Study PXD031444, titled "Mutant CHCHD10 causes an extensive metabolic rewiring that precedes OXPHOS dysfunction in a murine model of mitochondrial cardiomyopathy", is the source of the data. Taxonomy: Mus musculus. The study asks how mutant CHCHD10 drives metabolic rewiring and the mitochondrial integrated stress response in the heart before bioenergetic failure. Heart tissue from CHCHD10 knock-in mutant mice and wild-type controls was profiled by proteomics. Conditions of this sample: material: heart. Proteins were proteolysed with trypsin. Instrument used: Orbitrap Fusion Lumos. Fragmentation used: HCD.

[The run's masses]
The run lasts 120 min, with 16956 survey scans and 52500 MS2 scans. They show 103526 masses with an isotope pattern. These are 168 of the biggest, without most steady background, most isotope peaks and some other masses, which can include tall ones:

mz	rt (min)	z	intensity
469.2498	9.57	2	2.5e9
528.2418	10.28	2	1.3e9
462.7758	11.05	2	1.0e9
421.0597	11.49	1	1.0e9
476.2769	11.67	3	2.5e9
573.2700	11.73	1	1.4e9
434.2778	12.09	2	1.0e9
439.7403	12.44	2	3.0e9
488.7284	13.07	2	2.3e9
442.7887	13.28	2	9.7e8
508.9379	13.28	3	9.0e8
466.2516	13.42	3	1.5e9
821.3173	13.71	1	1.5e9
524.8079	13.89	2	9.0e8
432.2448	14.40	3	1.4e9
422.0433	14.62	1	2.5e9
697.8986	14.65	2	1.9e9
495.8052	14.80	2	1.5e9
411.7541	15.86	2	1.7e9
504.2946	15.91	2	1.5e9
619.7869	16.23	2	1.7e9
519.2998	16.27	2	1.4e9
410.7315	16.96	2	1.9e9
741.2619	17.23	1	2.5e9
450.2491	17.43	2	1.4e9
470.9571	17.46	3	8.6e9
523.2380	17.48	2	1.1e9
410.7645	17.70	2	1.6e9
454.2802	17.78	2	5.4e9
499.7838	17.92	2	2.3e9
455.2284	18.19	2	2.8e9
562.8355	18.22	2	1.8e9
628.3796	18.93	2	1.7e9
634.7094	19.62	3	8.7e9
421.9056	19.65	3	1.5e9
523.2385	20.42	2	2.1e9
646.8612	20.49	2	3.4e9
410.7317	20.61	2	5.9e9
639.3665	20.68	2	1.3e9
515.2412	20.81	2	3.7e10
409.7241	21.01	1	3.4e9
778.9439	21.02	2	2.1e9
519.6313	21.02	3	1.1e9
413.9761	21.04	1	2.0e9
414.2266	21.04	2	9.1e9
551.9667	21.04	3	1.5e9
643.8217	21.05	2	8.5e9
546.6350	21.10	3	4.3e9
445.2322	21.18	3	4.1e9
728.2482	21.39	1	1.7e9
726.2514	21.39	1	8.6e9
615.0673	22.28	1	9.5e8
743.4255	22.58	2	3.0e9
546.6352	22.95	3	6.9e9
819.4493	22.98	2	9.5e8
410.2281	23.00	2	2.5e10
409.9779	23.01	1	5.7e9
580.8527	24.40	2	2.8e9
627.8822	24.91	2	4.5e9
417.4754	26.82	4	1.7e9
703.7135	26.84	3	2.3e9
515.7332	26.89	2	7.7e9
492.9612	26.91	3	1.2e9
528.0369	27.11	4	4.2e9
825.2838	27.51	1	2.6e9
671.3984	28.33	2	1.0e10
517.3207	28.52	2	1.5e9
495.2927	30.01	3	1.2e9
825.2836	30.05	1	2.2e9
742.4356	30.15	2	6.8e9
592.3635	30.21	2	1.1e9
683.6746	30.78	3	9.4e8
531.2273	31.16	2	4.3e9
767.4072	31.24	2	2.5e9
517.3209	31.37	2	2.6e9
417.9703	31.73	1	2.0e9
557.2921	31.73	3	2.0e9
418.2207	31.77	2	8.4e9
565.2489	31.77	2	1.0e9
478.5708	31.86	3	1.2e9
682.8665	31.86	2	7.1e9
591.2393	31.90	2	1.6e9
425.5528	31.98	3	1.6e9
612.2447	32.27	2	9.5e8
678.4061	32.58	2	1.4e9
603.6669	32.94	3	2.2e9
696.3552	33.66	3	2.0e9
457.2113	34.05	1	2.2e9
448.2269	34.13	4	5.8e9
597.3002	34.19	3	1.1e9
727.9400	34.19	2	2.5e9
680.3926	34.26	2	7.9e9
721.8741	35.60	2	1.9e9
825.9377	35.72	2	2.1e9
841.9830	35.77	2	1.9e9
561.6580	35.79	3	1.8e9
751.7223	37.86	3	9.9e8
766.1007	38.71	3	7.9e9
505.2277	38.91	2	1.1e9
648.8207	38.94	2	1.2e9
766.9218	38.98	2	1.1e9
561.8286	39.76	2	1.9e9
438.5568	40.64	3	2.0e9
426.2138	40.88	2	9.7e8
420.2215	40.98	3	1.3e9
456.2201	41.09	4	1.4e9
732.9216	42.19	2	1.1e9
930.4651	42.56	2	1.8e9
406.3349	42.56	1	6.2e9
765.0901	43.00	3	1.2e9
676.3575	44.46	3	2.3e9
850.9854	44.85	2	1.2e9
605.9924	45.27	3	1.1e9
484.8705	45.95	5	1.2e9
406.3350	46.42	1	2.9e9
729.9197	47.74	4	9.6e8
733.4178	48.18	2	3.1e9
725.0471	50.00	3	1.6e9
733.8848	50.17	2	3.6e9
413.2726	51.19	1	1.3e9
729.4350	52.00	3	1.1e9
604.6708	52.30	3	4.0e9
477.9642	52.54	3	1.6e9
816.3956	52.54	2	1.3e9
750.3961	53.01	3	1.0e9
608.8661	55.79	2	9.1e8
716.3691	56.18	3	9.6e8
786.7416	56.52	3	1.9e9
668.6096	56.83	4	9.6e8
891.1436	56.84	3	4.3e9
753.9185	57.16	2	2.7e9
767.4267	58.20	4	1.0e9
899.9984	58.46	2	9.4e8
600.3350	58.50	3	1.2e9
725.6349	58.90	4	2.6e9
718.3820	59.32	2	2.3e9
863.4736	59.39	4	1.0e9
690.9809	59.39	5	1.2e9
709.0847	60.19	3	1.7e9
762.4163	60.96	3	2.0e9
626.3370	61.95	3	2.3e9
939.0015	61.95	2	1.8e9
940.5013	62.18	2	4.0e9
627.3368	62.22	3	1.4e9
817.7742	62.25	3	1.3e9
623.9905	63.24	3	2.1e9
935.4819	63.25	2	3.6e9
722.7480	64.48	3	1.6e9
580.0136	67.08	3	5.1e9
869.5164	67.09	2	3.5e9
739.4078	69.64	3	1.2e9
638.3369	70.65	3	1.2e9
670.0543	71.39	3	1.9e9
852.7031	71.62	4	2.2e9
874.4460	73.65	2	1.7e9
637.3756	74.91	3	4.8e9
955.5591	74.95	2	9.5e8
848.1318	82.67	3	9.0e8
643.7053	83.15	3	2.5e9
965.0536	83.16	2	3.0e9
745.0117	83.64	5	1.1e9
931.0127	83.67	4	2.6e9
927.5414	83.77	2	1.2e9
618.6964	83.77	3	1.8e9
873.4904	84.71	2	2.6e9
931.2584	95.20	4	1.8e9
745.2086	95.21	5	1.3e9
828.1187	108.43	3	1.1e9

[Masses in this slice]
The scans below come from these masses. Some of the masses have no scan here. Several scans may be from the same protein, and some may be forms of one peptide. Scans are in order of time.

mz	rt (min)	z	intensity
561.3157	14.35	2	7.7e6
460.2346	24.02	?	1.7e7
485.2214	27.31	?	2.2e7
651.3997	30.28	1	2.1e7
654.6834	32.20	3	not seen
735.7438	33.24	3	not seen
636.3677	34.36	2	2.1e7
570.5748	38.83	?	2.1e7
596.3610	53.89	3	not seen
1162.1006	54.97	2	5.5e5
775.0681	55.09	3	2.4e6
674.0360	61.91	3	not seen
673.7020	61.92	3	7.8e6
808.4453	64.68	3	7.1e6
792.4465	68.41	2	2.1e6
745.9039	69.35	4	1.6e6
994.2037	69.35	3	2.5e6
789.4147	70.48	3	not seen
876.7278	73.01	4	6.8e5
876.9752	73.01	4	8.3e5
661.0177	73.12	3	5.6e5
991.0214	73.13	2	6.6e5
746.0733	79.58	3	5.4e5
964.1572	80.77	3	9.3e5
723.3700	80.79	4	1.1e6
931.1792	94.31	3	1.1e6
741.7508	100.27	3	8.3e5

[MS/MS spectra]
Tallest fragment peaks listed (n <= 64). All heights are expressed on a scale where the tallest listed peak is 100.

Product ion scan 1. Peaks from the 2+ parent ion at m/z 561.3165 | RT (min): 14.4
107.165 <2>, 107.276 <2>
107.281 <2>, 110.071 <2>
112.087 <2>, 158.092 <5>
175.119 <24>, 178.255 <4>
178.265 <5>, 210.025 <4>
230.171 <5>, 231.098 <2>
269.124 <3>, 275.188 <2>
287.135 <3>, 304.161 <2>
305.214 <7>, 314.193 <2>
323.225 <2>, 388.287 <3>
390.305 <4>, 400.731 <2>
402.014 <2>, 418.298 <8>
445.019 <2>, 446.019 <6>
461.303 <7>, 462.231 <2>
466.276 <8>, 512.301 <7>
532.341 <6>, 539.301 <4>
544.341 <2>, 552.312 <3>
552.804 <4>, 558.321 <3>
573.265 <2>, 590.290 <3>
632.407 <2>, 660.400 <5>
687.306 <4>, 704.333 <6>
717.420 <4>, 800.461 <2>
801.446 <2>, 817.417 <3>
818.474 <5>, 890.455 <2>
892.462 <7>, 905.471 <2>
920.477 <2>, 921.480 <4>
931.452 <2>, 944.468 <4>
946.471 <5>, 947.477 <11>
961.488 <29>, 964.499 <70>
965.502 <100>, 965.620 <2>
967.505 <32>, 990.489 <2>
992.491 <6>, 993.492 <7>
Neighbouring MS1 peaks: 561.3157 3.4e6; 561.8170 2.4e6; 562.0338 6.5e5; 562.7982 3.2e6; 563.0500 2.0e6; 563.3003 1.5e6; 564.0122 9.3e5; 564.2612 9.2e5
Plausible peptides:
* (tmtpro)-LNQGTER (very strong)
From: NADPH--cytochrome P450 reductase (Por, P37040)
What each peak is:
* 112.087 = imm R-17
* 158.092 = y1-17
* 175.119 = y1
* 287.135 = y2-17
* 304.161 = y2
* 305.214 = intact tag
* 390.305 = a1
* 418.298 = b1
* 462.231 = y4
* 532.341 = b2
* 552.312 = precursor-18(2+)
* 552.804 = precursor-17(2+)
* 573.265 = y5-17
* 590.290 = y5
* 632.407 = a3
* 660.400 = b3
* 687.306 = y6-17
* 704.333 = y6
* 717.420 = b4
* 800.461 = b5-18
* 801.446 = b5-17
* 818.474 = b5

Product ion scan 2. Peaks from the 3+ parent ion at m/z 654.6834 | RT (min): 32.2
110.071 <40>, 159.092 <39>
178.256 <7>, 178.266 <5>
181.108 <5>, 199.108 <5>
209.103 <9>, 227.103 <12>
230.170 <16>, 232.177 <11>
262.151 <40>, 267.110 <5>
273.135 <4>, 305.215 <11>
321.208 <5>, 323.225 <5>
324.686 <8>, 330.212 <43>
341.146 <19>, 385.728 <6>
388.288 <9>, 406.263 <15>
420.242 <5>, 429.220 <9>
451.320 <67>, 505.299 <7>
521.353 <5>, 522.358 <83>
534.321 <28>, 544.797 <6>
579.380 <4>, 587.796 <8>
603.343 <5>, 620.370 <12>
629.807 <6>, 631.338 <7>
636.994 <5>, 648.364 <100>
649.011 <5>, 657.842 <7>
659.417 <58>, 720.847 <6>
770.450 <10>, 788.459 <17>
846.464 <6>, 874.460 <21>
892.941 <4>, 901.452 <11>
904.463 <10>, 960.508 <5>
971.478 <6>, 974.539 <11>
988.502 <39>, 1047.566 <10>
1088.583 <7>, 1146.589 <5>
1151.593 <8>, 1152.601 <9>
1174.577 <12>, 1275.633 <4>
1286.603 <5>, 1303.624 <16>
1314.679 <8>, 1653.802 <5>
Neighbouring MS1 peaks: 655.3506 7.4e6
Plausible peptides:
* (tmtpro)-TQNPENWEHAK(tmtpro) (very strong)
From: Dystrophin (Dmd, P11531)
What each peak is:
* 110.071 = imm H
* 159.092 = imm W
* 181.108 = internal HA-28
* 199.108 = internal PE-28
* 209.103 = internal HA
* 227.103 = internal PE
* 267.110 = internal EH
* 305.215 = intact tag
* 330.212 = y3(2+)
* 341.146 = internal NPE
* 385.728 = y4-18(2+)
* 406.263 = b1
* 451.320 = y1
* 522.358 = y2
* 534.321 = b2
* 544.797 = y6(2+)
* 620.370 = a3
* 631.338 = b3-17
* 648.364 = b3
* 649.011 = precursor-17(3+)
* 657.842 = y8(2+)
* 659.417 = y3
* 720.847 = b9(2+)
* 770.450 = y4-18
* 788.459 = y4
* 846.464 = a5
* 874.460 = b5
* 960.508 = a6
* 971.478 = b6-17
* 974.539 = y5
* 988.502 = b6
* 1088.583 = y6
* 1146.589 = a7
* 1174.577 = b7
* 1275.633 = a8
* 1286.603 = b8-17
* 1303.624 = b8
* 1314.679 = y8

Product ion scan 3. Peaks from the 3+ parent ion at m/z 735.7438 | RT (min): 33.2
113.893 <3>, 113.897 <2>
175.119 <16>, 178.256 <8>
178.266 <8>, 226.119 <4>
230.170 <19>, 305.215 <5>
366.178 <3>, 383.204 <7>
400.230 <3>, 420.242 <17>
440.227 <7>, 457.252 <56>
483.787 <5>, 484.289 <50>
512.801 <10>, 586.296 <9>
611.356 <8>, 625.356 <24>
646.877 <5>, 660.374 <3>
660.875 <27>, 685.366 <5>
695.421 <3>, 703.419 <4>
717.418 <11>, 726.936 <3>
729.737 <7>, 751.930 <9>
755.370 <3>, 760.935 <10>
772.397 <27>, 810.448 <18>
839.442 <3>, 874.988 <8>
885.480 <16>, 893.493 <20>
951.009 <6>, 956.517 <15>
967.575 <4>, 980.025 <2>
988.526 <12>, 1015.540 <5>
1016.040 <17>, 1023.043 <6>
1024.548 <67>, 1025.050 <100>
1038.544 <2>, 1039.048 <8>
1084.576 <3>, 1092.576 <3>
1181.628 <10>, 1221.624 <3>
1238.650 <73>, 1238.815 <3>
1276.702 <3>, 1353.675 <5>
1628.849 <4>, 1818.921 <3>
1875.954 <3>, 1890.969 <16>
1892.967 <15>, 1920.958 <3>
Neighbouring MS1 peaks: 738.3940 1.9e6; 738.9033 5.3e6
Plausible peptides:
* (tmtpro)-DK(tmtpro)DGPQAISVEGPQR (very strong)
From: Tenascin XB (Tnxb, A0A5F8MPH8)
What each peak is:
* 175.119 = y1
* 226.119 = internal PQ
* 305.215 = intact tag
* 383.204 = y3-17
* 400.230 = y3
* 420.242 = b1
* 440.227 = y4-17
* 457.252 = y4
* 484.289 = b3(2+)
* 512.801 = b4(2+)
* 586.296 = y5
* 625.356 = b6(2+)
* 660.875 = b7(2+)
* 685.366 = y6
* 717.418 = b8(2+)
* 729.737 = precursor-18(3+)
* 751.930 = b9-18(2+)
* 755.370 = y7-17
* 760.935 = b9(2+)
* 772.397 = y7
* 874.988 = b11(2+)
* 885.480 = y8
* 893.493 = y14(2+)
* 956.517 = y9
* 967.575 = b3
* 1084.576 = y10
* 1181.628 = y11
* 1221.624 = y12-17
* 1238.650 = y12
* 1353.675 = y13

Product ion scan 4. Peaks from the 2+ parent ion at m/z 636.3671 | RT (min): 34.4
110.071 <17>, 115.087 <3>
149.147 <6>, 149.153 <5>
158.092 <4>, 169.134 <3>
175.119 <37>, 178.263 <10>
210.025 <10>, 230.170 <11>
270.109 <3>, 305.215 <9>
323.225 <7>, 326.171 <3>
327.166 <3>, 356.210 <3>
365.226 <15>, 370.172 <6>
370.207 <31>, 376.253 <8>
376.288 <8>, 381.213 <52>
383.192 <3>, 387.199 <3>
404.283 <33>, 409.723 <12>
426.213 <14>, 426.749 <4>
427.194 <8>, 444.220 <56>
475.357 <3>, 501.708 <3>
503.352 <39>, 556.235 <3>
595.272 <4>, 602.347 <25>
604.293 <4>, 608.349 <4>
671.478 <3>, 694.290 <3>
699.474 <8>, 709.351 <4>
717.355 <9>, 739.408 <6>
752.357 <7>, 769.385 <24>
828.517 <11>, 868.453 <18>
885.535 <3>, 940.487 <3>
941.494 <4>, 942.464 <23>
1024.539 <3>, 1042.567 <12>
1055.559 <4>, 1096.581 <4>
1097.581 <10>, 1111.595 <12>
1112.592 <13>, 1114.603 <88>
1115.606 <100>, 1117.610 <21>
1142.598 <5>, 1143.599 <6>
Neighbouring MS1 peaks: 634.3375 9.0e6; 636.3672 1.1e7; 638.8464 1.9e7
Plausible peptides:
* (tmtpro)-VVPVEGPDR (very strong)
From: Tenascin XB (Tnxb, A0A5F8MPH8)
What each peak is:
* 158.092 = y1-17
* 175.119 = y1
* 270.109 = internal GPD
* 305.215 = intact tag
* 326.171 = internal PVE
* 370.172 = y3-17
* 376.288 = a1
* 383.192 = internal PVEG
* 387.199 = y3
* 404.283 = b1
* 426.213 = y4-18
* 427.194 = y4-17
* 444.220 = y4
* 475.357 = a2
* 503.352 = b2
* 556.235 = y5-17
* 595.272 = internal PVEGPD
* 671.478 = a4
* 699.474 = b4
* 752.357 = y7-17
* 769.385 = y7
* 828.517 = b5
* 868.453 = y8
* 885.535 = b6

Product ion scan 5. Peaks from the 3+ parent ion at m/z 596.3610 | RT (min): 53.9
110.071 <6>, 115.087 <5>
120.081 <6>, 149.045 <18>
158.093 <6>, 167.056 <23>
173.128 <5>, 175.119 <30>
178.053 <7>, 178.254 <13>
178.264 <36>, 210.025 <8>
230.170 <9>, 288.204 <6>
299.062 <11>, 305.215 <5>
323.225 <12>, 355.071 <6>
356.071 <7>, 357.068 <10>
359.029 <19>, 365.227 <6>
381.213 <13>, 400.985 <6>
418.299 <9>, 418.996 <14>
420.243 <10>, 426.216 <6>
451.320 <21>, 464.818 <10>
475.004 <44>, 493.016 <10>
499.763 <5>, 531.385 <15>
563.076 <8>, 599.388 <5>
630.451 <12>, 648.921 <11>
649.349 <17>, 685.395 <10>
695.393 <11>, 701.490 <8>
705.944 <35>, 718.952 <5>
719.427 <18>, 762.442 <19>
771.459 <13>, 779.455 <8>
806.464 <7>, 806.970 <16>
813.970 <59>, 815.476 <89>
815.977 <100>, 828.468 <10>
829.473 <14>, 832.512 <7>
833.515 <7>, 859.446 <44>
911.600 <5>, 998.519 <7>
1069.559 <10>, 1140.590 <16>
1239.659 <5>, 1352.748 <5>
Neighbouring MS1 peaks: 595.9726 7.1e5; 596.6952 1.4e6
Plausible peptides:
* (tmtpro)-LLVAARPTAVNMAR (very strong)
From: Methylthioribose-1-phosphate isomerase (Mri1, Q9CQT1)
What each peak is:
* 158.093 = y1-17
* 175.119 = y1
* 305.215 = intact tag
* 418.299 = b1
* 464.818 = b6(2+)
* 499.763 = y9-17(2+)
* 531.385 = b2
* 599.388 = b9(2+)
* 630.451 = b3
* 648.921 = b10(2+)
* 685.395 = y13(2+)
* 701.490 = b4
* 705.944 = b11(2+)
* 771.459 = b12(2+)
* 859.446 = y8
* 911.600 = b6-17
* 998.519 = y9-17
* 1069.559 = y10-17
* 1140.590 = y11-17
* 1239.659 = y12-17
* 1352.748 = y13-17

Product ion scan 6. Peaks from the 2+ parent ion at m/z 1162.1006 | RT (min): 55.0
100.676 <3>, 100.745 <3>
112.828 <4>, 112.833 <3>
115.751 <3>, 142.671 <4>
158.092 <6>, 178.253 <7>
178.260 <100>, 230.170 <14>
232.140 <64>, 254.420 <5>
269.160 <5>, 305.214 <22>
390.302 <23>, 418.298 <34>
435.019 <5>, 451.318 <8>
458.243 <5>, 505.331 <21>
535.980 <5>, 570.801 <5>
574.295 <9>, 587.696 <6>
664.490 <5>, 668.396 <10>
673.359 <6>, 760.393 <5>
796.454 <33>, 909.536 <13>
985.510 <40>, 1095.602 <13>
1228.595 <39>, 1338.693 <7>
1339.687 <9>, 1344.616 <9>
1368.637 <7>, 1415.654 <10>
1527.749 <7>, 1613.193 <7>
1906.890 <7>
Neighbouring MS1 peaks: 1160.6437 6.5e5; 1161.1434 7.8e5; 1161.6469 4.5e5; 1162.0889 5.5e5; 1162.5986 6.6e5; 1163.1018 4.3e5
Plausible peptides:
* (tmtpro)-ISYQLADGGEPQSVQVDGR (very strong)
From: Tenascin XB (Tnxb, A0A5F8MPH8)
What each peak is:
* 158.092 = y1-17
* 232.140 = y2
* 305.214 = intact tag
* 390.302 = a1
* 418.298 = b1
* 505.331 = b2
* 574.295 = y5
* 668.396 = b3
* 673.359 = y6
* 760.393 = y7
* 796.454 = b4
* 909.536 = b5
* 985.510 = y9
* 1095.602 = b7
* 1228.595 = y12
* 1338.693 = b10
* 1339.687 = b10 iso1
* 1527.749 = y15

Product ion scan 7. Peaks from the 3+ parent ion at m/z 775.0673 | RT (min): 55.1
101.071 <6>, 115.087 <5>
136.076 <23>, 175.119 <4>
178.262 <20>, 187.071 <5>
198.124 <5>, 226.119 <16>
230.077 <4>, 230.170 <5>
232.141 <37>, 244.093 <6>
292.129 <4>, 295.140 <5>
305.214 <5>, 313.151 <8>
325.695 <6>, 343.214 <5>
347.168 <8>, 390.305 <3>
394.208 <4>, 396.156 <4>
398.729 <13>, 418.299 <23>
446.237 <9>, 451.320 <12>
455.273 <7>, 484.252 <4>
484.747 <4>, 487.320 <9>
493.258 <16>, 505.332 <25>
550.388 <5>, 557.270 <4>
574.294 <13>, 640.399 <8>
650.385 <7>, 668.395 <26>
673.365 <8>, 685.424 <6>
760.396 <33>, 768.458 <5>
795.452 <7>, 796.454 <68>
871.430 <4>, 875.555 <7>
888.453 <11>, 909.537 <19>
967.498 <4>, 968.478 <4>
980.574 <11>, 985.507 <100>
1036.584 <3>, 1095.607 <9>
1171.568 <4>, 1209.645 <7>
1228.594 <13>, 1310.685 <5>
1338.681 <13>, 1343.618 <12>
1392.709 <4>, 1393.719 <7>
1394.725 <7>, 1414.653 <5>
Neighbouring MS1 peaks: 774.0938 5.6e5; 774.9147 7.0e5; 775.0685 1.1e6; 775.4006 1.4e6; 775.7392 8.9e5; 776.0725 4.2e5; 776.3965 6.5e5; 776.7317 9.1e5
Same neutral mass as scan 6, in a different charge state and at about the same time. Shared peaks include scan 6's b7, b10, y2, y5, y6, y7, y9 and y12.
Plausible peptides:
* (tmtpro)-ISYQLADGGEPQSVQVDGR (very strong)
From: Tenascin XB (Tnxb, A0A5F8MPH8)
What each peak is:
* 101.071 = imm Q
* 136.076 = imm Y
* 175.119 = y1
* 187.071 = internal AD
* 198.124 = internal PQ-28
* 226.119 = internal PQ
* 230.077 = internal DGG
* 232.141 = y2
* 244.093 = internal ADG
* 292.129 = internal YQ
* 295.140 = internal PQS-18
* 305.214 = intact tag
* 313.151 = internal PQS
* 347.168 = y3
* 390.305 = a1
* 418.299 = b1
* 446.237 = y4
* 484.252 = y9-18(2+)
* 484.747 = y9-17(2+)
* 487.320 = b2-18
* 493.258 = y9(2+)
* 505.332 = b2
* 557.270 = y5-17
* 574.294 = y5
* 640.399 = a3
* 650.385 = b3-18
* 668.395 = b3
* 673.365 = y6
* 760.396 = y7
* 768.458 = a4
* 796.454 = b4
* 871.430 = y8-17
* 888.453 = y8
* 909.537 = b5
* 967.498 = y9-18
* 968.478 = y9-17
* 980.574 = b6
* 985.507 = y9
* 1095.607 = b7
* 1171.568 = y11
* 1209.645 = b9
* 1228.594 = y12
* 1310.685 = a10
* 1338.681 = b10
* 1343.618 = y13
* 1414.653 = y14

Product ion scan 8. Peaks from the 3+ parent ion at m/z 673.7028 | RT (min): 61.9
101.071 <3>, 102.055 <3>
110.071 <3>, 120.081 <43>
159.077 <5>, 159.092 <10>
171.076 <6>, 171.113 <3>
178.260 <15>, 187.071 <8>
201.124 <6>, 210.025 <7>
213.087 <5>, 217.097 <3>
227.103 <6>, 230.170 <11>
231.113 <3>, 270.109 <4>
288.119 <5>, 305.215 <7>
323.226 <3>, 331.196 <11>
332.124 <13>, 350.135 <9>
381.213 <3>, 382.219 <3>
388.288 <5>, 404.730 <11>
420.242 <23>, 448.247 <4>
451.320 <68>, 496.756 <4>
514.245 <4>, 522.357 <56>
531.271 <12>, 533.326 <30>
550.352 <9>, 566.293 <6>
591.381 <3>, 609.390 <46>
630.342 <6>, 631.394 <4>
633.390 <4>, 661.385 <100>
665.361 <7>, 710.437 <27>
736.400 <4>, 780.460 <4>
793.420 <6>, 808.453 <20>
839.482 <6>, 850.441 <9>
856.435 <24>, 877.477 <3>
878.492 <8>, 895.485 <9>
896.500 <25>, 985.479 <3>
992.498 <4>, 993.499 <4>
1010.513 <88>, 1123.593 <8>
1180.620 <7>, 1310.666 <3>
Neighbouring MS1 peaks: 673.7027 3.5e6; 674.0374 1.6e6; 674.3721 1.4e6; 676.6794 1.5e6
Plausible peptides:
* (tmtpro)-DLQFSDIGETSAK(tmtpro) (very strong)
From: Tenascin XB (Tnxb, A0A5F8MPH8)
What each peak is:
* 101.071 = imm Q
* 102.055 = imm E
* 120.081 = imm F
* 159.077 = internal SA
* 171.113 = internal IG
* 187.071 = internal GE
* 270.109 = internal GET-18
* 288.119 = internal GET
* 305.215 = intact tag
* 332.124 = internal FSD-18
* 350.135 = internal FSD
* 420.242 = b1
* 451.320 = y1
* 522.357 = y2
* 533.326 = b2
* 591.381 = y3-18
* 609.390 = y3
* 633.390 = a3
* 661.385 = b3
* 710.437 = y4
* 780.460 = a4
* 808.453 = b4
* 839.482 = y5
* 877.477 = b5-18
* 878.492 = y6-18
* 895.485 = b5
* 896.500 = y6
* 992.498 = b6-18
* 993.499 = b6-18 iso1
* 1010.513 = b6
* 1123.593 = b7
* 1180.620 = b8
Likely also present: (tmtpro)-C(cam)TVQGWEPEVPC(cam)VR [z=3] - y4 531.271, b2 566.293, y5 630.342, b3 665.361, b4 793.420, b5 850.441, y7 856.435, y8 985.479

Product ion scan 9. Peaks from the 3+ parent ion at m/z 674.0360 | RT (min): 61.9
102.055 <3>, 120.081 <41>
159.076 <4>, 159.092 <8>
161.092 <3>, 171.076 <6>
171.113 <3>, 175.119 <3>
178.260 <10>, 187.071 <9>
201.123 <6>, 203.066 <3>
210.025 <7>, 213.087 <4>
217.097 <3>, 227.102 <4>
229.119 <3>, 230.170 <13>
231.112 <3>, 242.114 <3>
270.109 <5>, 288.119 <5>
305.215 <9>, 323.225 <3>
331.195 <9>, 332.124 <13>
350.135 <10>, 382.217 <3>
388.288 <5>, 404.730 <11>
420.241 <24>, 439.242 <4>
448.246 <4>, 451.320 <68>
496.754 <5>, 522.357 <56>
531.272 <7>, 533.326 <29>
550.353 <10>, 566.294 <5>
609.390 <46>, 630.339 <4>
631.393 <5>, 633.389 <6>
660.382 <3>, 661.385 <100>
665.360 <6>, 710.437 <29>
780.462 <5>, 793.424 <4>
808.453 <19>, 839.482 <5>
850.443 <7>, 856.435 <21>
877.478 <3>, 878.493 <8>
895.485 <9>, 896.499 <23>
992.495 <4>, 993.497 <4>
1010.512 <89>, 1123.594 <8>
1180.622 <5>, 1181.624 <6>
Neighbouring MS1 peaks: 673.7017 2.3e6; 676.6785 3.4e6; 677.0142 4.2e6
Plausible peptides:
* (tmtpro)-DLQFSDIGETSAK(tmtpro) at M+1 (very strong)
From: Tenascin XB (Tnxb, A0A5F8MPH8)
What each peak is:
* 102.055 = imm E
* 120.081 = imm F
* 159.076 = internal SA
* 171.113 = internal IG
* 187.071 = internal GE
* 201.123 = internal DI-28
* 203.066 = internal SD
* 229.119 = internal DI
* 270.109 = internal GET-18
* 288.119 = internal GET
* 305.215 = intact tag
* 332.124 = internal FSD-18
* 350.135 = internal FSD
* 420.241 = b1
* 451.320 = y1
* 522.357 = y2
* 533.326 = b2
* 609.390 = y3
* 633.389 = a3
* 661.385 = b3
* 710.437 = y4
* 780.462 = a4
* 808.453 = b4
* 839.482 = y5
* 877.478 = b5-18
* 878.493 = y6-18
* 895.485 = b5
* 896.499 = y6
* 992.495 = b6-18
* 993.497 = b6-18 iso1
* 1010.512 = b6
* 1123.594 = b7
* 1180.622 = b8
* 1181.624 = b8 iso1

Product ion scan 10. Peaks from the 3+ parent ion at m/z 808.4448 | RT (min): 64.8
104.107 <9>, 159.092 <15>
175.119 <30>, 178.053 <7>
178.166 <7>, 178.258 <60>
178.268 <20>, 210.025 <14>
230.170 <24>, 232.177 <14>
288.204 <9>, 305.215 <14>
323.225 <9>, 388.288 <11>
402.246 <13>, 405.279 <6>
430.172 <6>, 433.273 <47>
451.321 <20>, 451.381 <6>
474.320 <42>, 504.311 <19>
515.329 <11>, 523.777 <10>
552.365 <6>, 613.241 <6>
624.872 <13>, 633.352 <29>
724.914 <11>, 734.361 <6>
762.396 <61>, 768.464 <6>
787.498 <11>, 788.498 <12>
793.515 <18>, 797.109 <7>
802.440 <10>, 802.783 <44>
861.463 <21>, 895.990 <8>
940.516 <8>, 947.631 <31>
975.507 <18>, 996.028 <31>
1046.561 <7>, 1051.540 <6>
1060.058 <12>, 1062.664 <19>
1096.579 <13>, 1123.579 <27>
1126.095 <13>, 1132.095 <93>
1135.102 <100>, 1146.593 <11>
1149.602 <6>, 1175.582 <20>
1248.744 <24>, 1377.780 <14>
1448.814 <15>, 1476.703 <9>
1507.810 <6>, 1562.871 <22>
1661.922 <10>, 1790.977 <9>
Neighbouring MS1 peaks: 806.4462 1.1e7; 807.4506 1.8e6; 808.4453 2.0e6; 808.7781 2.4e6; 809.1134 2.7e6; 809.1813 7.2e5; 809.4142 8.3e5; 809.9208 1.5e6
Plausible peptides:
* (tmtpro)-QAEEVNAEWDK(tmtpro)LNLR (very strong)
From: Dystrophin (Dmd, P11531)
What each peak is:
* 159.092 = imm W
* 175.119 = y1
* 288.204 = y2
* 305.215 = intact tag
* 402.246 = y3
* 405.279 = a1
* 433.273 = b1
* 474.320 = y5(2+)
* 504.311 = b2
* 515.329 = y4
* 624.872 = y7(2+)
* 633.352 = b3
* 724.914 = y9(2+)
* 762.396 = b4
* 802.440 = precursor-18(3+)
* 861.463 = b5
* 895.990 = y12(2+)
* 947.631 = y5
* 975.507 = b6
* 996.028 = y14(2+)
* 1060.058 = b13-17(2+)
* 1062.664 = y6
* 1175.582 = b8
* 1248.744 = y7
* 1377.780 = y8
* 1448.814 = y9
* 1476.703 = b10
* 1562.871 = y10
* 1661.922 = y11
* 1790.977 = y12

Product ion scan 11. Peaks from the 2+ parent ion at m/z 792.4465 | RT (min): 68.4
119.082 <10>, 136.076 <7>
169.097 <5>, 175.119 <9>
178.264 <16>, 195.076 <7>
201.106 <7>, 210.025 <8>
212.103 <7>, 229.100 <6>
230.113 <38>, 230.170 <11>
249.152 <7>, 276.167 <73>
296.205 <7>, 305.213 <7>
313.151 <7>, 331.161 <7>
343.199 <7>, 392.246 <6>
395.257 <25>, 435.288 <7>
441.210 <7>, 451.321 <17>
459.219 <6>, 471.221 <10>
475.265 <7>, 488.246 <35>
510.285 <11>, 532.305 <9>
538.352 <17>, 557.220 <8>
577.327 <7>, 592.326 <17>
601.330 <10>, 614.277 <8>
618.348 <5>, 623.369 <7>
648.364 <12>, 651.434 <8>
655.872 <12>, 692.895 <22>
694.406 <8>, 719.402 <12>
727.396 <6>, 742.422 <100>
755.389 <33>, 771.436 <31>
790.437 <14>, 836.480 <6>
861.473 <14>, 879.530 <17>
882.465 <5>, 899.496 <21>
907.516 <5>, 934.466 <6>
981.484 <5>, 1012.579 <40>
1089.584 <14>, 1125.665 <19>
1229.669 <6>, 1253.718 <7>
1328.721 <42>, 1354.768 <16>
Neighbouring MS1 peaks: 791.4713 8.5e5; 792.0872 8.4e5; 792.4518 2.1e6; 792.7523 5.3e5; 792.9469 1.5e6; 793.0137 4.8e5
Plausible peptides:
* TQTQILQGLIPDTR (very strong)
From: Tenascin XB (Tnxb, A0A5F8MPH8)
What each peak is:
* 175.119 = y1
* 212.103 = b2-18
* 230.113 = b2
* 276.167 = y2
* 313.151 = b3-18
* 331.161 = b3
* 343.199 = internal TQI
* 441.210 = b4-18
* 459.219 = b4
* 471.221 = y4-17
* 488.246 = y4
* 601.330 = y5
* 771.436 = y7
* 882.465 = y8-17
* 899.496 = y8
* 1012.579 = y9
* 1125.665 = y10
* 1253.718 = y11
* 1354.768 = y12

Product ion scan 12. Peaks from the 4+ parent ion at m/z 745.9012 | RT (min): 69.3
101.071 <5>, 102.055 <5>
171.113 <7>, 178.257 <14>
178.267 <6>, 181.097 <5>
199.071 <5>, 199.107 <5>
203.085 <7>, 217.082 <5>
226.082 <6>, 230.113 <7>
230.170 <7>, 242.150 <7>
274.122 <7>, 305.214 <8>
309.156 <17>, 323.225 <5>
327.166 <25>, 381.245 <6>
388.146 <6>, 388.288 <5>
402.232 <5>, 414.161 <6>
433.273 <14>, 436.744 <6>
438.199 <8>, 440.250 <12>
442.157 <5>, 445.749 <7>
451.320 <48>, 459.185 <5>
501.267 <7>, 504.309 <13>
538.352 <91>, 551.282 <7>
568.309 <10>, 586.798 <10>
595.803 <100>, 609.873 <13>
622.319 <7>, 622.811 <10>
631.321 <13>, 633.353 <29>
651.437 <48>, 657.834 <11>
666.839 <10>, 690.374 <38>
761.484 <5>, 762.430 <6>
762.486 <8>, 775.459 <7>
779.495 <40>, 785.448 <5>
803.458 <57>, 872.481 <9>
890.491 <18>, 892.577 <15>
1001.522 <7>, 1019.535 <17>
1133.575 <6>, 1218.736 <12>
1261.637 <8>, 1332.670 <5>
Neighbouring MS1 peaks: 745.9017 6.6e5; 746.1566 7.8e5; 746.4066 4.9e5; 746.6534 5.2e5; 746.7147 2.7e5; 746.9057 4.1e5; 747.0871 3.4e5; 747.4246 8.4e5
Plausible peptides:
* (tmtpro)-QAEGLSENGAAMAVEPTQIQLSK(tmtpro) (very strong)
From: Dystrophin (Dmd, P11531)
What each peak is:
* 101.071 = imm Q
* 102.055 = imm E
* 171.113 = internal GL
* 181.097 = internal PT-18
* 199.071 = internal SE-18
* 199.107 = internal PT
* 203.085 = internal AM
* 217.082 = internal SE
* 230.113 = internal TQ
* 242.150 = internal QI
* 274.122 = internal AAM
* 305.214 = intact tag
* 309.156 = internal PTQ-18
* 327.166 = internal PTQ
* 381.245 = y4-18(2+)
* 388.146 = internal SENG
* 433.273 = b1
* 440.250 = internal PTQI
* 451.320 = y1
* 504.309 = b2
* 538.352 = y2
* 568.309 = internal PTQIQ
* 609.873 = y8(2+)
* 633.353 = b3
* 651.437 = y3
* 690.374 = b4
* 761.484 = y4-18
* 775.459 = a5
* 779.495 = y4
* 785.448 = b5-18
* 803.458 = b5
* 872.481 = b6-18
* 890.491 = b6
* 892.577 = y5
* 1001.522 = b7-18
* 1019.535 = b7
* 1133.575 = b8
* 1218.736 = y8
* 1261.637 = b10
* 1332.670 = b11

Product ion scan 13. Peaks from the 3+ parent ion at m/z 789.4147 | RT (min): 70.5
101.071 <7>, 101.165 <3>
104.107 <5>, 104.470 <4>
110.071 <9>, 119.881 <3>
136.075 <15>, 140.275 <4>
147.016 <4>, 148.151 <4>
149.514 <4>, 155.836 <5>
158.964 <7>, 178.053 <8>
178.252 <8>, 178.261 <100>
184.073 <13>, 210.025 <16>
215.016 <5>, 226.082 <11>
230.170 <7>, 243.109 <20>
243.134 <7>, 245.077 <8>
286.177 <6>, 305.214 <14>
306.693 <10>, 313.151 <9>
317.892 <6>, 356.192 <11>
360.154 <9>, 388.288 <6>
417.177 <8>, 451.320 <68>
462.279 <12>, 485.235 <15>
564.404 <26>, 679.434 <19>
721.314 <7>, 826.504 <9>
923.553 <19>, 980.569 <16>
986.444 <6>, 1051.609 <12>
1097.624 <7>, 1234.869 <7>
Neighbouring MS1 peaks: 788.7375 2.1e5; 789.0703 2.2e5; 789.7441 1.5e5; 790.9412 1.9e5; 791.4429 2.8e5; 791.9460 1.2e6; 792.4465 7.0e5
Plausible peptides:
* NQLEIYNQPSQAGPFDIK(tmtpro) (very strong)
From: Dystrophin (Dmd, P11531)
What each peak is:
* 101.071 = imm Q
* 136.075 = imm Y
* 226.082 = b2-17
* 243.109 = b2
* 243.134 = internal LE
* 305.214 = intact tag
* 313.151 = internal QPS
* 356.192 = b3
* 360.154 = internal PFD
* 417.177 = internal GPFD
* 451.320 = y1
* 462.279 = y5(2+)
* 485.235 = b4
* 564.404 = y2
* 679.434 = y3
* 826.504 = y4
* 923.553 = y5
* 980.569 = y6
* 1051.609 = y7

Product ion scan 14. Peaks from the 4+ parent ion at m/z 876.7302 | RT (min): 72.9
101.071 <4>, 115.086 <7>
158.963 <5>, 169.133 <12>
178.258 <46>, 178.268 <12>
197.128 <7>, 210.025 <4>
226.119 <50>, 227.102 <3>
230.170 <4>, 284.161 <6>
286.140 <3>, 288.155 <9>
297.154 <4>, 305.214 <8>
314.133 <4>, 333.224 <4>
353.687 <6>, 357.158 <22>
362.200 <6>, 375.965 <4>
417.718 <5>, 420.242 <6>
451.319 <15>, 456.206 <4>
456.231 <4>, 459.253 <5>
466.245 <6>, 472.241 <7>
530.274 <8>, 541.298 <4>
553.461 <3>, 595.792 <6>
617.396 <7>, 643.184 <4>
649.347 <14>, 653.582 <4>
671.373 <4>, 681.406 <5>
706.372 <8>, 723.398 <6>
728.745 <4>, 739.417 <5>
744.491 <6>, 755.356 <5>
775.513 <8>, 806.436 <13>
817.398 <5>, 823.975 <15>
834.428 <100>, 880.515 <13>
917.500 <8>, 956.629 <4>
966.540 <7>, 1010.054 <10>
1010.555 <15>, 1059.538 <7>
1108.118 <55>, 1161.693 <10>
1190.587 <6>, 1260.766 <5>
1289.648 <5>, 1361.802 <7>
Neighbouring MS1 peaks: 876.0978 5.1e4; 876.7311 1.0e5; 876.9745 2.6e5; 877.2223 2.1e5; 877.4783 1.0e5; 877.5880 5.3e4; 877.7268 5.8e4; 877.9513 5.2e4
Plausible peptides:
* (tmtpro)-DTQGQPQMVPVSGDLGEVTVSGLEPARK(tmtpro) (strong)
From: Tenascin XB (Tnxb, A0A5F8MPH8)
What each peak is:
* 101.071 = imm Q
* 169.133 = internal VP-28
* 197.128 = internal VP
* 226.119 = internal QP
* 227.102 = internal EP
* 284.161 = internal PVS
* 286.140 = internal GDL
* 288.155 = internal TVS
* 305.214 = intact tag
* 357.158 = internal PQM
* 420.242 = b1
* 451.319 = y1
* 456.206 = internal PVSGD
* 456.231 = internal PQMV
* 649.347 = b3
* 681.406 = y10(2+)
* 706.372 = b4
* 775.513 = y4
* 806.436 = a5
* 817.398 = b5-17
* 823.975 = y13(2+)
* 834.428 = b5
* 880.515 = y14(2+)
* 966.540 = y16(2+)
* 1010.054 = y17(2+)
* 1010.555 = y17(2+) iso1
* 1059.538 = b7
* 1108.118 = y19(2+)
* 1161.693 = y8
* 1190.587 = b8
* 1260.766 = y9
* 1289.648 = b9
* 1361.802 = y10

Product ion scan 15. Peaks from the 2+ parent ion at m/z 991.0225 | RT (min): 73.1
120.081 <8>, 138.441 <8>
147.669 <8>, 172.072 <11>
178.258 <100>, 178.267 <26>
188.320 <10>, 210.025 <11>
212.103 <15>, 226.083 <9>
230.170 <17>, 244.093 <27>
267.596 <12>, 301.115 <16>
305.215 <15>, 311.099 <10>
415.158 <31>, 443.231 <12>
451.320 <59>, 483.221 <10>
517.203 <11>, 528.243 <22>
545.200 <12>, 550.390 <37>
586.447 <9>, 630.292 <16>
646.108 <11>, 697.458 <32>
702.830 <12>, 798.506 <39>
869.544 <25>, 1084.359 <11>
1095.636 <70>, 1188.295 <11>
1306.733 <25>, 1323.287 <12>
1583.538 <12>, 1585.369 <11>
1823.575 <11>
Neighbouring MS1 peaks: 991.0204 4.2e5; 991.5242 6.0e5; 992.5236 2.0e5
Plausible peptides:
* NEGNIFPNPEATFVK(tmtpro) (very strong)
From: FACT complex subunit SPT16 (Supt16h, Q920B9)
What each peak is:
* 120.081 = imm F
* 172.072 = internal GN
* 212.103 = internal PN
* 226.083 = b2-18
* 244.093 = b2
* 301.115 = b3
* 305.215 = intact tag
* 415.158 = b4
* 451.320 = y1
* 528.243 = b5
* 550.390 = y2
* 697.458 = y3
* 798.506 = y4
* 869.544 = y5
* 1095.636 = y7
* 1306.733 = y9

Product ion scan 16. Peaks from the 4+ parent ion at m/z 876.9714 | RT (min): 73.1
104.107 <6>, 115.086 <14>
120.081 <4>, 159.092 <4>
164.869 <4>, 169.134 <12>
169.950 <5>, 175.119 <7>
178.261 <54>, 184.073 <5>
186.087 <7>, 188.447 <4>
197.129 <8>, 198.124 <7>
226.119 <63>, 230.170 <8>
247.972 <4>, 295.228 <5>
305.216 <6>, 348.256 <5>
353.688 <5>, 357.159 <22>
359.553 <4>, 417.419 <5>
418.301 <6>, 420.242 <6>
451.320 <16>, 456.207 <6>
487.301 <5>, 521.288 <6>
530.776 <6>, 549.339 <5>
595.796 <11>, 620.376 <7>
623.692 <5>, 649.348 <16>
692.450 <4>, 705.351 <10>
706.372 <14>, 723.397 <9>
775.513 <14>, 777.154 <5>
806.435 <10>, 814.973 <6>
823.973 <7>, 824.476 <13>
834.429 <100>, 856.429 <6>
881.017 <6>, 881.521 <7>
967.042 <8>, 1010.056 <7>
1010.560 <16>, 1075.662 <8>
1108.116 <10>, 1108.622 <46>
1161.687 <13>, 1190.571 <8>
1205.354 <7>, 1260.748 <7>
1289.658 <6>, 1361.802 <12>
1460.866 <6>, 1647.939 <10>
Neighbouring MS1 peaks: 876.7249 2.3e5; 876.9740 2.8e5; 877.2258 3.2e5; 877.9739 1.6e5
Plausible peptides:
* (tmtpro)-DTQGQPQMVPVSGDLGEVTVSGLEPARK(tmtpro) at M+1 (very strong)
From: Tenascin XB (Tnxb, A0A5F8MPH8)
What each peak is:
* 305.216 = intact tag
* 357.159 = internal PQM
* 420.242 = b1
* 451.320 = y1
* 456.207 = internal PVSGD
* 521.288 = b2
* 649.348 = b3
* 706.372 = b4
* 775.513 = y4
* 806.435 = a5
* 814.973 = y13-18(2+)
* 823.973 = y13(2+)
* 824.476 = y13(2+) iso1
* 834.429 = b5
* 1010.056 = y17(2+)
* 1010.560 = y17(2+) iso1
* 1108.116 = y19(2+)
* 1108.622 = y19(2+) iso1
* 1161.687 = y8
* 1190.571 = b8
* 1260.748 = y9
* 1289.658 = b9
* 1361.802 = y10
* 1460.866 = y11

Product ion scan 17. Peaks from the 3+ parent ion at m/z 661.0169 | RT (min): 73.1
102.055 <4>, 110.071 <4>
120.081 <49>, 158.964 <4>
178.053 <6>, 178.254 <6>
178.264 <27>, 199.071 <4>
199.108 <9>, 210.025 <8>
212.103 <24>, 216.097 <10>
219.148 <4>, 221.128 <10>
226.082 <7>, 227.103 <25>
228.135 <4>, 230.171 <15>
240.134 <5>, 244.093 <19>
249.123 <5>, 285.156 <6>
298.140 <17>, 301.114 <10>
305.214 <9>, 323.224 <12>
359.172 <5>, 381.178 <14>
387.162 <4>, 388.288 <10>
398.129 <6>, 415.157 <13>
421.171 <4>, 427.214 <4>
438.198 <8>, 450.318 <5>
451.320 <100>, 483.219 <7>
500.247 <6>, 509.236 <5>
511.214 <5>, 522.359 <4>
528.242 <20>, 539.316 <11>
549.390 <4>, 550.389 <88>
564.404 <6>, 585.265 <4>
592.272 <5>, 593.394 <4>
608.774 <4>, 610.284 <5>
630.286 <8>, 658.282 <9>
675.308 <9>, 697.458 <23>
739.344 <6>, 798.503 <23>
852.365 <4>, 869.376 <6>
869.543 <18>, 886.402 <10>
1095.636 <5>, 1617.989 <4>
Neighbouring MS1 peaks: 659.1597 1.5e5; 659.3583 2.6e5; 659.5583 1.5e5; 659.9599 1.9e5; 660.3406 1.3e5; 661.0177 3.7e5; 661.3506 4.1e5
Same neutral mass as scan 15, in a different charge state and at about the same time. Recurring here: that scan's b4, b5, y1, y2, y3, y4, y5 and y7.
Plausible peptides:
* NEGNIFPNPEATFVK(tmtpro) (very strong)
From: FACT complex subunit SPT16 (Supt16h, Q920B9)
What each peak is:
* 102.055 = imm E
* 120.081 = imm F
* 199.108 = internal PE-28
* 212.103 = internal PN
* 216.097 = a2
* 221.128 = internal TF-28
* 226.082 = b2-18
* 227.103 = internal PE
* 228.135 = internal NI
* 244.093 = b2
* 249.123 = internal TF
* 285.156 = internal GNI
* 298.140 = internal PEA
* 301.114 = b3
* 305.214 = intact tag
* 359.172 = internal FPN
* 387.162 = a4
* 398.129 = b4-17
* 415.157 = b4
* 438.198 = internal PNPE
* 451.320 = y1
* 500.247 = a5
* 509.236 = internal PNPEA
* 511.214 = b5-17
* 528.242 = b5
* 539.316 = y7-18(2+)
* 550.389 = y2
* 610.284 = internal PNPEAT
* 658.282 = b6-17
* 675.308 = b6
* 697.458 = y3
* 798.503 = y4
* 869.376 = b8-17
* 869.543 = y5
* 886.402 = b8
* 1095.636 = y7

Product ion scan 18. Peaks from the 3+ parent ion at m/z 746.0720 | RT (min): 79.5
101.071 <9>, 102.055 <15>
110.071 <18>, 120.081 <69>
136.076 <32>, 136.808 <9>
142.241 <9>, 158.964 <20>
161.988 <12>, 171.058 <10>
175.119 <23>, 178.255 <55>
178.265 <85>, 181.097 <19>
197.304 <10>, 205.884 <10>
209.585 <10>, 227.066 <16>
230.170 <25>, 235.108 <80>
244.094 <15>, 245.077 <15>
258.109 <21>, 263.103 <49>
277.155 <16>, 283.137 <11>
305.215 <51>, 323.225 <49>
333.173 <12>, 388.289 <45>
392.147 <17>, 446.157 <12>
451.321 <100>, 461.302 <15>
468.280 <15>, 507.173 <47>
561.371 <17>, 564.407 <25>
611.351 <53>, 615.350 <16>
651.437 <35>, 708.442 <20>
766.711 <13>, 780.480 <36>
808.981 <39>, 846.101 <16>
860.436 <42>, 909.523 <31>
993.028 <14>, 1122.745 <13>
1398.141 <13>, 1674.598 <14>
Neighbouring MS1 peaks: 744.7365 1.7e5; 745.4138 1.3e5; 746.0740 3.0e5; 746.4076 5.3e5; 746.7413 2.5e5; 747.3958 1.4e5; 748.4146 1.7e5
Plausible peptides:
* DFEDLFK(tmtpro)QEESLK(tmtpro) (very strong)
From: Dystrophin (Dmd, P11531)
What each peak is:
* 101.071 = imm Q
* 102.055 = imm E
* 120.081 = imm F
* 235.108 = a2
* 263.103 = b2
* 305.215 = intact tag
* 392.147 = b3
* 451.321 = y1
* 507.173 = b4
* 564.407 = y2
* 651.437 = y3
* 708.442 = internal FK(tmtpro)Q
* 780.480 = y4
* 808.981 = y8(2+)
* 909.523 = y5

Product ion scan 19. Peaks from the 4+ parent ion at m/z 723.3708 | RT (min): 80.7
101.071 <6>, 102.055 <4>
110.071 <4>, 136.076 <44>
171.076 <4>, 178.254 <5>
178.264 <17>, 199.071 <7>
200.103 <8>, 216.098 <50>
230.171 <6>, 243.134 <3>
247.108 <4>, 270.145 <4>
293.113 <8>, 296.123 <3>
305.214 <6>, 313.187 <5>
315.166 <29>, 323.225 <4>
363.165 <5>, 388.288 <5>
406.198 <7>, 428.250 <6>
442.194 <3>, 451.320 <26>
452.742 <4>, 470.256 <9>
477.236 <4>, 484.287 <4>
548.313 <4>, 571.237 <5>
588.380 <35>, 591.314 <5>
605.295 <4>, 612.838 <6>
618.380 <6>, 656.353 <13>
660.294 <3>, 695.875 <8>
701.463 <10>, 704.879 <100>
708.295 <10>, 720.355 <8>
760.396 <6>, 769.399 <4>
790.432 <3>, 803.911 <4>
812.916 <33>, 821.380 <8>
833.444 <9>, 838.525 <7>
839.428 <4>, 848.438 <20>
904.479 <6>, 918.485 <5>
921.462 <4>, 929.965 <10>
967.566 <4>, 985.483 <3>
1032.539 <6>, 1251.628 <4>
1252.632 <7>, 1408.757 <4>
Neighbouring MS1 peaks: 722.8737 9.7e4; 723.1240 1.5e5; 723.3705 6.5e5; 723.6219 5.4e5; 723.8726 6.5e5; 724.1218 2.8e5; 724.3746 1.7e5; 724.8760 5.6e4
Plausible peptides:
* TNVLYELAQYASEPSEQEHLHK(tmtpro) (very strong)
From: NADPH--cytochrome P450 reductase (Por, P37040)
What each peak is:
* 101.071 = imm Q
* 102.055 = imm E
* 110.071 = imm H
* 136.076 = imm Y
* 199.071 = b2-17
* 200.103 = internal AQ
* 216.098 = b2
* 243.134 = internal EL
* 293.113 = internal YE
* 305.214 = intact tag
* 313.187 = internal LAQ
* 315.166 = b3
* 363.165 = internal AQY
* 406.198 = internal LYE
* 428.250 = b4
* 442.194 = internal PSEQ
* 451.320 = y1
* 470.256 = y9(3+)
* 477.236 = internal YELA
* 484.287 = y5(2+)
* 548.313 = y6(2+)
* 571.237 = internal PSEQE
* 588.380 = y2
* 591.314 = b5
* 612.838 = y7(2+)
* 656.353 = y8(2+)
* 695.875 = y9-18(2+)
* 701.463 = y3
* 704.879 = y9(2+)
* 708.295 = internal PSEQEH
* 720.355 = b6
* 760.396 = y10-18(2+)
* 769.399 = y10(2+)
* 803.911 = y11-18(2+)
* 812.916 = y11(2+)
* 833.444 = b7
* 838.525 = y4
* 839.428 = y12-18(2+)
* 848.438 = y12(2+)
* 904.479 = b8
* 921.462 = y13-17(2+)
* 929.965 = y13(2+)
* 967.566 = y5
* 985.483 = y14-17(2+)
* 1032.539 = b9
* 1408.757 = y9

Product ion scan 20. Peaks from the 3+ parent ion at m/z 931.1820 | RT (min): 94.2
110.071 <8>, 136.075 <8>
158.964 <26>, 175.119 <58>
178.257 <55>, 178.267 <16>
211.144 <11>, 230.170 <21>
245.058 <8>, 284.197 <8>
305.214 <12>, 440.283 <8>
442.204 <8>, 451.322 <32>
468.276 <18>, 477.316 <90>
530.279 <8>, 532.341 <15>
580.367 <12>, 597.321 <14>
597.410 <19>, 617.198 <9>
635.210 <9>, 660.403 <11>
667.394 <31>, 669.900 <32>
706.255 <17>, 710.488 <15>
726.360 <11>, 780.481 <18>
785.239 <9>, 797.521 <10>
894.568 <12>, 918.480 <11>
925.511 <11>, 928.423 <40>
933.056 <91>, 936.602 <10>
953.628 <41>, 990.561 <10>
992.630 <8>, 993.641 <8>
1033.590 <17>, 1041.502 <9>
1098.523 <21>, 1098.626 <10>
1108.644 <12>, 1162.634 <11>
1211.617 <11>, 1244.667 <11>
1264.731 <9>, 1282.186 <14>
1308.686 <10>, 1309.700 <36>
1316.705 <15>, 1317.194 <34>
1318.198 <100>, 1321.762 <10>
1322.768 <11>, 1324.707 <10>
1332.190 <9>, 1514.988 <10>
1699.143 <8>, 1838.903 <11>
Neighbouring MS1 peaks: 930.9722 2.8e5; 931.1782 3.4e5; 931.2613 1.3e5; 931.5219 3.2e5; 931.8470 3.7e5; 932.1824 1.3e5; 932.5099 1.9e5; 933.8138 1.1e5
Plausible peptides:
* (tmtpro)-YEESDLGLLEGGVGDSRLPLVLR (very strong)
From: Actin-histidine N-methyltransferase (Setd3, Q91WC0)
What each peak is:
* 136.075 = imm Y
* 175.119 = y1
* 284.197 = internal LGL
* 305.214 = intact tag
* 440.283 = a1
* 468.276 = b1
* 477.316 = y8(2+)
* 597.321 = b2
* 597.410 = y5
* 669.900 = y13(2+)
* 710.488 = y6
* 726.360 = b3
* 925.511 = precursor-17(3+)
* 928.423 = b5
* 936.602 = y8-17
* 953.628 = y8
* 1033.590 = y20(2+)
* 1041.502 = b6
* 1098.523 = b7
* 1108.644 = y10-17
* 1162.634 = y22(2+)
* 1211.617 = b8
* 1264.731 = y12-17
* 1321.762 = y13-17
* 1322.768 = y13-17 iso1
* 1324.707 = b9
* 1838.903 = b15

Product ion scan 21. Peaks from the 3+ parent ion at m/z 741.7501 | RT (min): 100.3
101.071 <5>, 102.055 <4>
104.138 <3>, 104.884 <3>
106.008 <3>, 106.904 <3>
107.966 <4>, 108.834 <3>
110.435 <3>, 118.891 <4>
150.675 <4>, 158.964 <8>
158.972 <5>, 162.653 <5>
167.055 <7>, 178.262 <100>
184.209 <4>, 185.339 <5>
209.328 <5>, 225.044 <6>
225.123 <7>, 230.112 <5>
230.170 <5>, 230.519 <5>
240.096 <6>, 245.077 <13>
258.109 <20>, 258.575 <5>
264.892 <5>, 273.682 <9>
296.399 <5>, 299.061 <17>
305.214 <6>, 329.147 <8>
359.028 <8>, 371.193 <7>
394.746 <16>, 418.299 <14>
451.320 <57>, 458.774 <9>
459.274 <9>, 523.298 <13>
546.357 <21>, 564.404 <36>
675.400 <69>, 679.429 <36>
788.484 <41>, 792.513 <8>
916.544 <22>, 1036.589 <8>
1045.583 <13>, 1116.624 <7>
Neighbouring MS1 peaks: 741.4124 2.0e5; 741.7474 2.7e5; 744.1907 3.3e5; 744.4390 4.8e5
Plausible peptides:
* (tmtpro)-LQELQEAADELDLK(tmtpro) (very strong)
From: Dystrophin (Dmd, P11531)
What each peak is:
* 101.071 = imm Q
* 102.055 = imm E
* 230.112 = internal QE-28
* 240.096 = internal QE-18
* 245.077 = internal DE
* 258.109 = internal QE
* 305.214 = intact tag
* 329.147 = internal QEA
* 371.193 = internal QEL
* 418.299 = b1
* 451.320 = y1
* 546.357 = b2
* 564.404 = y2
* 675.400 = b3
* 679.429 = y3
* 788.484 = b4
* 792.513 = y4
* 916.544 = b5
* 1036.589 = y6
* 1045.583 = b6
* 1116.624 = b7

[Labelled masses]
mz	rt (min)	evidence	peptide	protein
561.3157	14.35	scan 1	(tmtpro)-LNQGTER	Por
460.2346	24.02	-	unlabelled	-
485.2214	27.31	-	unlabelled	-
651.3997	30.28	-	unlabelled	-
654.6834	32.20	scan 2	(tmtpro)-TQNPENWEHAK(tmtpro)	Dmd
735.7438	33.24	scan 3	(tmtpro)-DK(tmtpro)DGPQAISVEGPQR	Tnxb
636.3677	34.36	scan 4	(tmtpro)-VVPVEGPDR	Tnxb
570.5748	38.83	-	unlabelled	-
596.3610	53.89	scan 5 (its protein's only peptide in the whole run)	(tmtpro)-LLVAARPTAVNMAR	Mri1 (rests on one peptide)
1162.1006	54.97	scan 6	(tmtpro)-ISYQLADGGEPQSVQVDGR	Tnxb
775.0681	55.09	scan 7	(tmtpro)-ISYQLADGGEPQSVQVDGR	Tnxb
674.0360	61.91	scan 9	(tmtpro)-DLQFSDIGETSAK(tmtpro) at M+1	Tnxb
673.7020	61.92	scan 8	(tmtpro)-DLQFSDIGETSAK(tmtpro)	Tnxb
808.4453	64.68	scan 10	(tmtpro)-QAEEVNAEWDK(tmtpro)LNLR	Dmd
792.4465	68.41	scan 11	TQTQILQGLIPDTR	Tnxb
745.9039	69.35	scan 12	(tmtpro)-QAEGLSENGAAMAVEPTQIQLSK(tmtpro)	Dmd
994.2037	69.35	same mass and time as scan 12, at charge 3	(tmtpro)-QAEGLSENGAAMAVEPTQIQLSK(tmtpro)	Dmd
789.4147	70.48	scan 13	NQLEIYNQPSQAGPFDIK(tmtpro)	Dmd
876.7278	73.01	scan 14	(tmtpro)-DTQGQPQMVPVSGDLGEVTVSGLEPARK(tmtpro)	Tnxb
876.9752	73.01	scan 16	(tmtpro)-DTQGQPQMVPVSGDLGEVTVSGLEPARK(tmtpro) at M+1	Tnxb
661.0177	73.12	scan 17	NEGNIFPNPEATFVK(tmtpro)	Supt16h
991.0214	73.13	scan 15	NEGNIFPNPEATFVK(tmtpro)	Supt16h
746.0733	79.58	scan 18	DFEDLFK(tmtpro)QEESLK(tmtpro)	Dmd
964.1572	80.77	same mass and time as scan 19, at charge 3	TNVLYELAQYASEPSEQEHLHK(tmtpro)	Por
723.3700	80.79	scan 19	TNVLYELAQYASEPSEQEHLHK(tmtpro)	Por
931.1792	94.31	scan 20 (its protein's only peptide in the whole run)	(tmtpro)-YEESDLGLLEGGVGDSRLPLVLR	Setd3 (rests on one peptide)
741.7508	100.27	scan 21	(tmtpro)-LQELQEAADELDLK(tmtpro)	Dmd

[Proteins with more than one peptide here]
- Scans 1 and 19: 2 peptides of NADPH--cytochrome P450 reductase (Por, P37040). These scans cover residues 292-298 and 383-404 of its 678 residues.
- Scans 2, 10, 12, 13, 18 and 21: 6 peptides of Dystrophin (Dmd, P11531). These scans cover residues 1934-1956, 2029-2041, 2132-2142, 2342-2359, 2900-2914 and 2929-2942 of its 3678 residues.
- Scans 3, 4, 6, 7, 8, 9, 11, 14 and 16: 6 peptides of Tenascin XB (Tnxb, A0A5F8MPH8). These scans cover residues 1327-1341, 1430-1438, 3414-3441, 3873-3885 and 3900-3932 of its 4356 residues.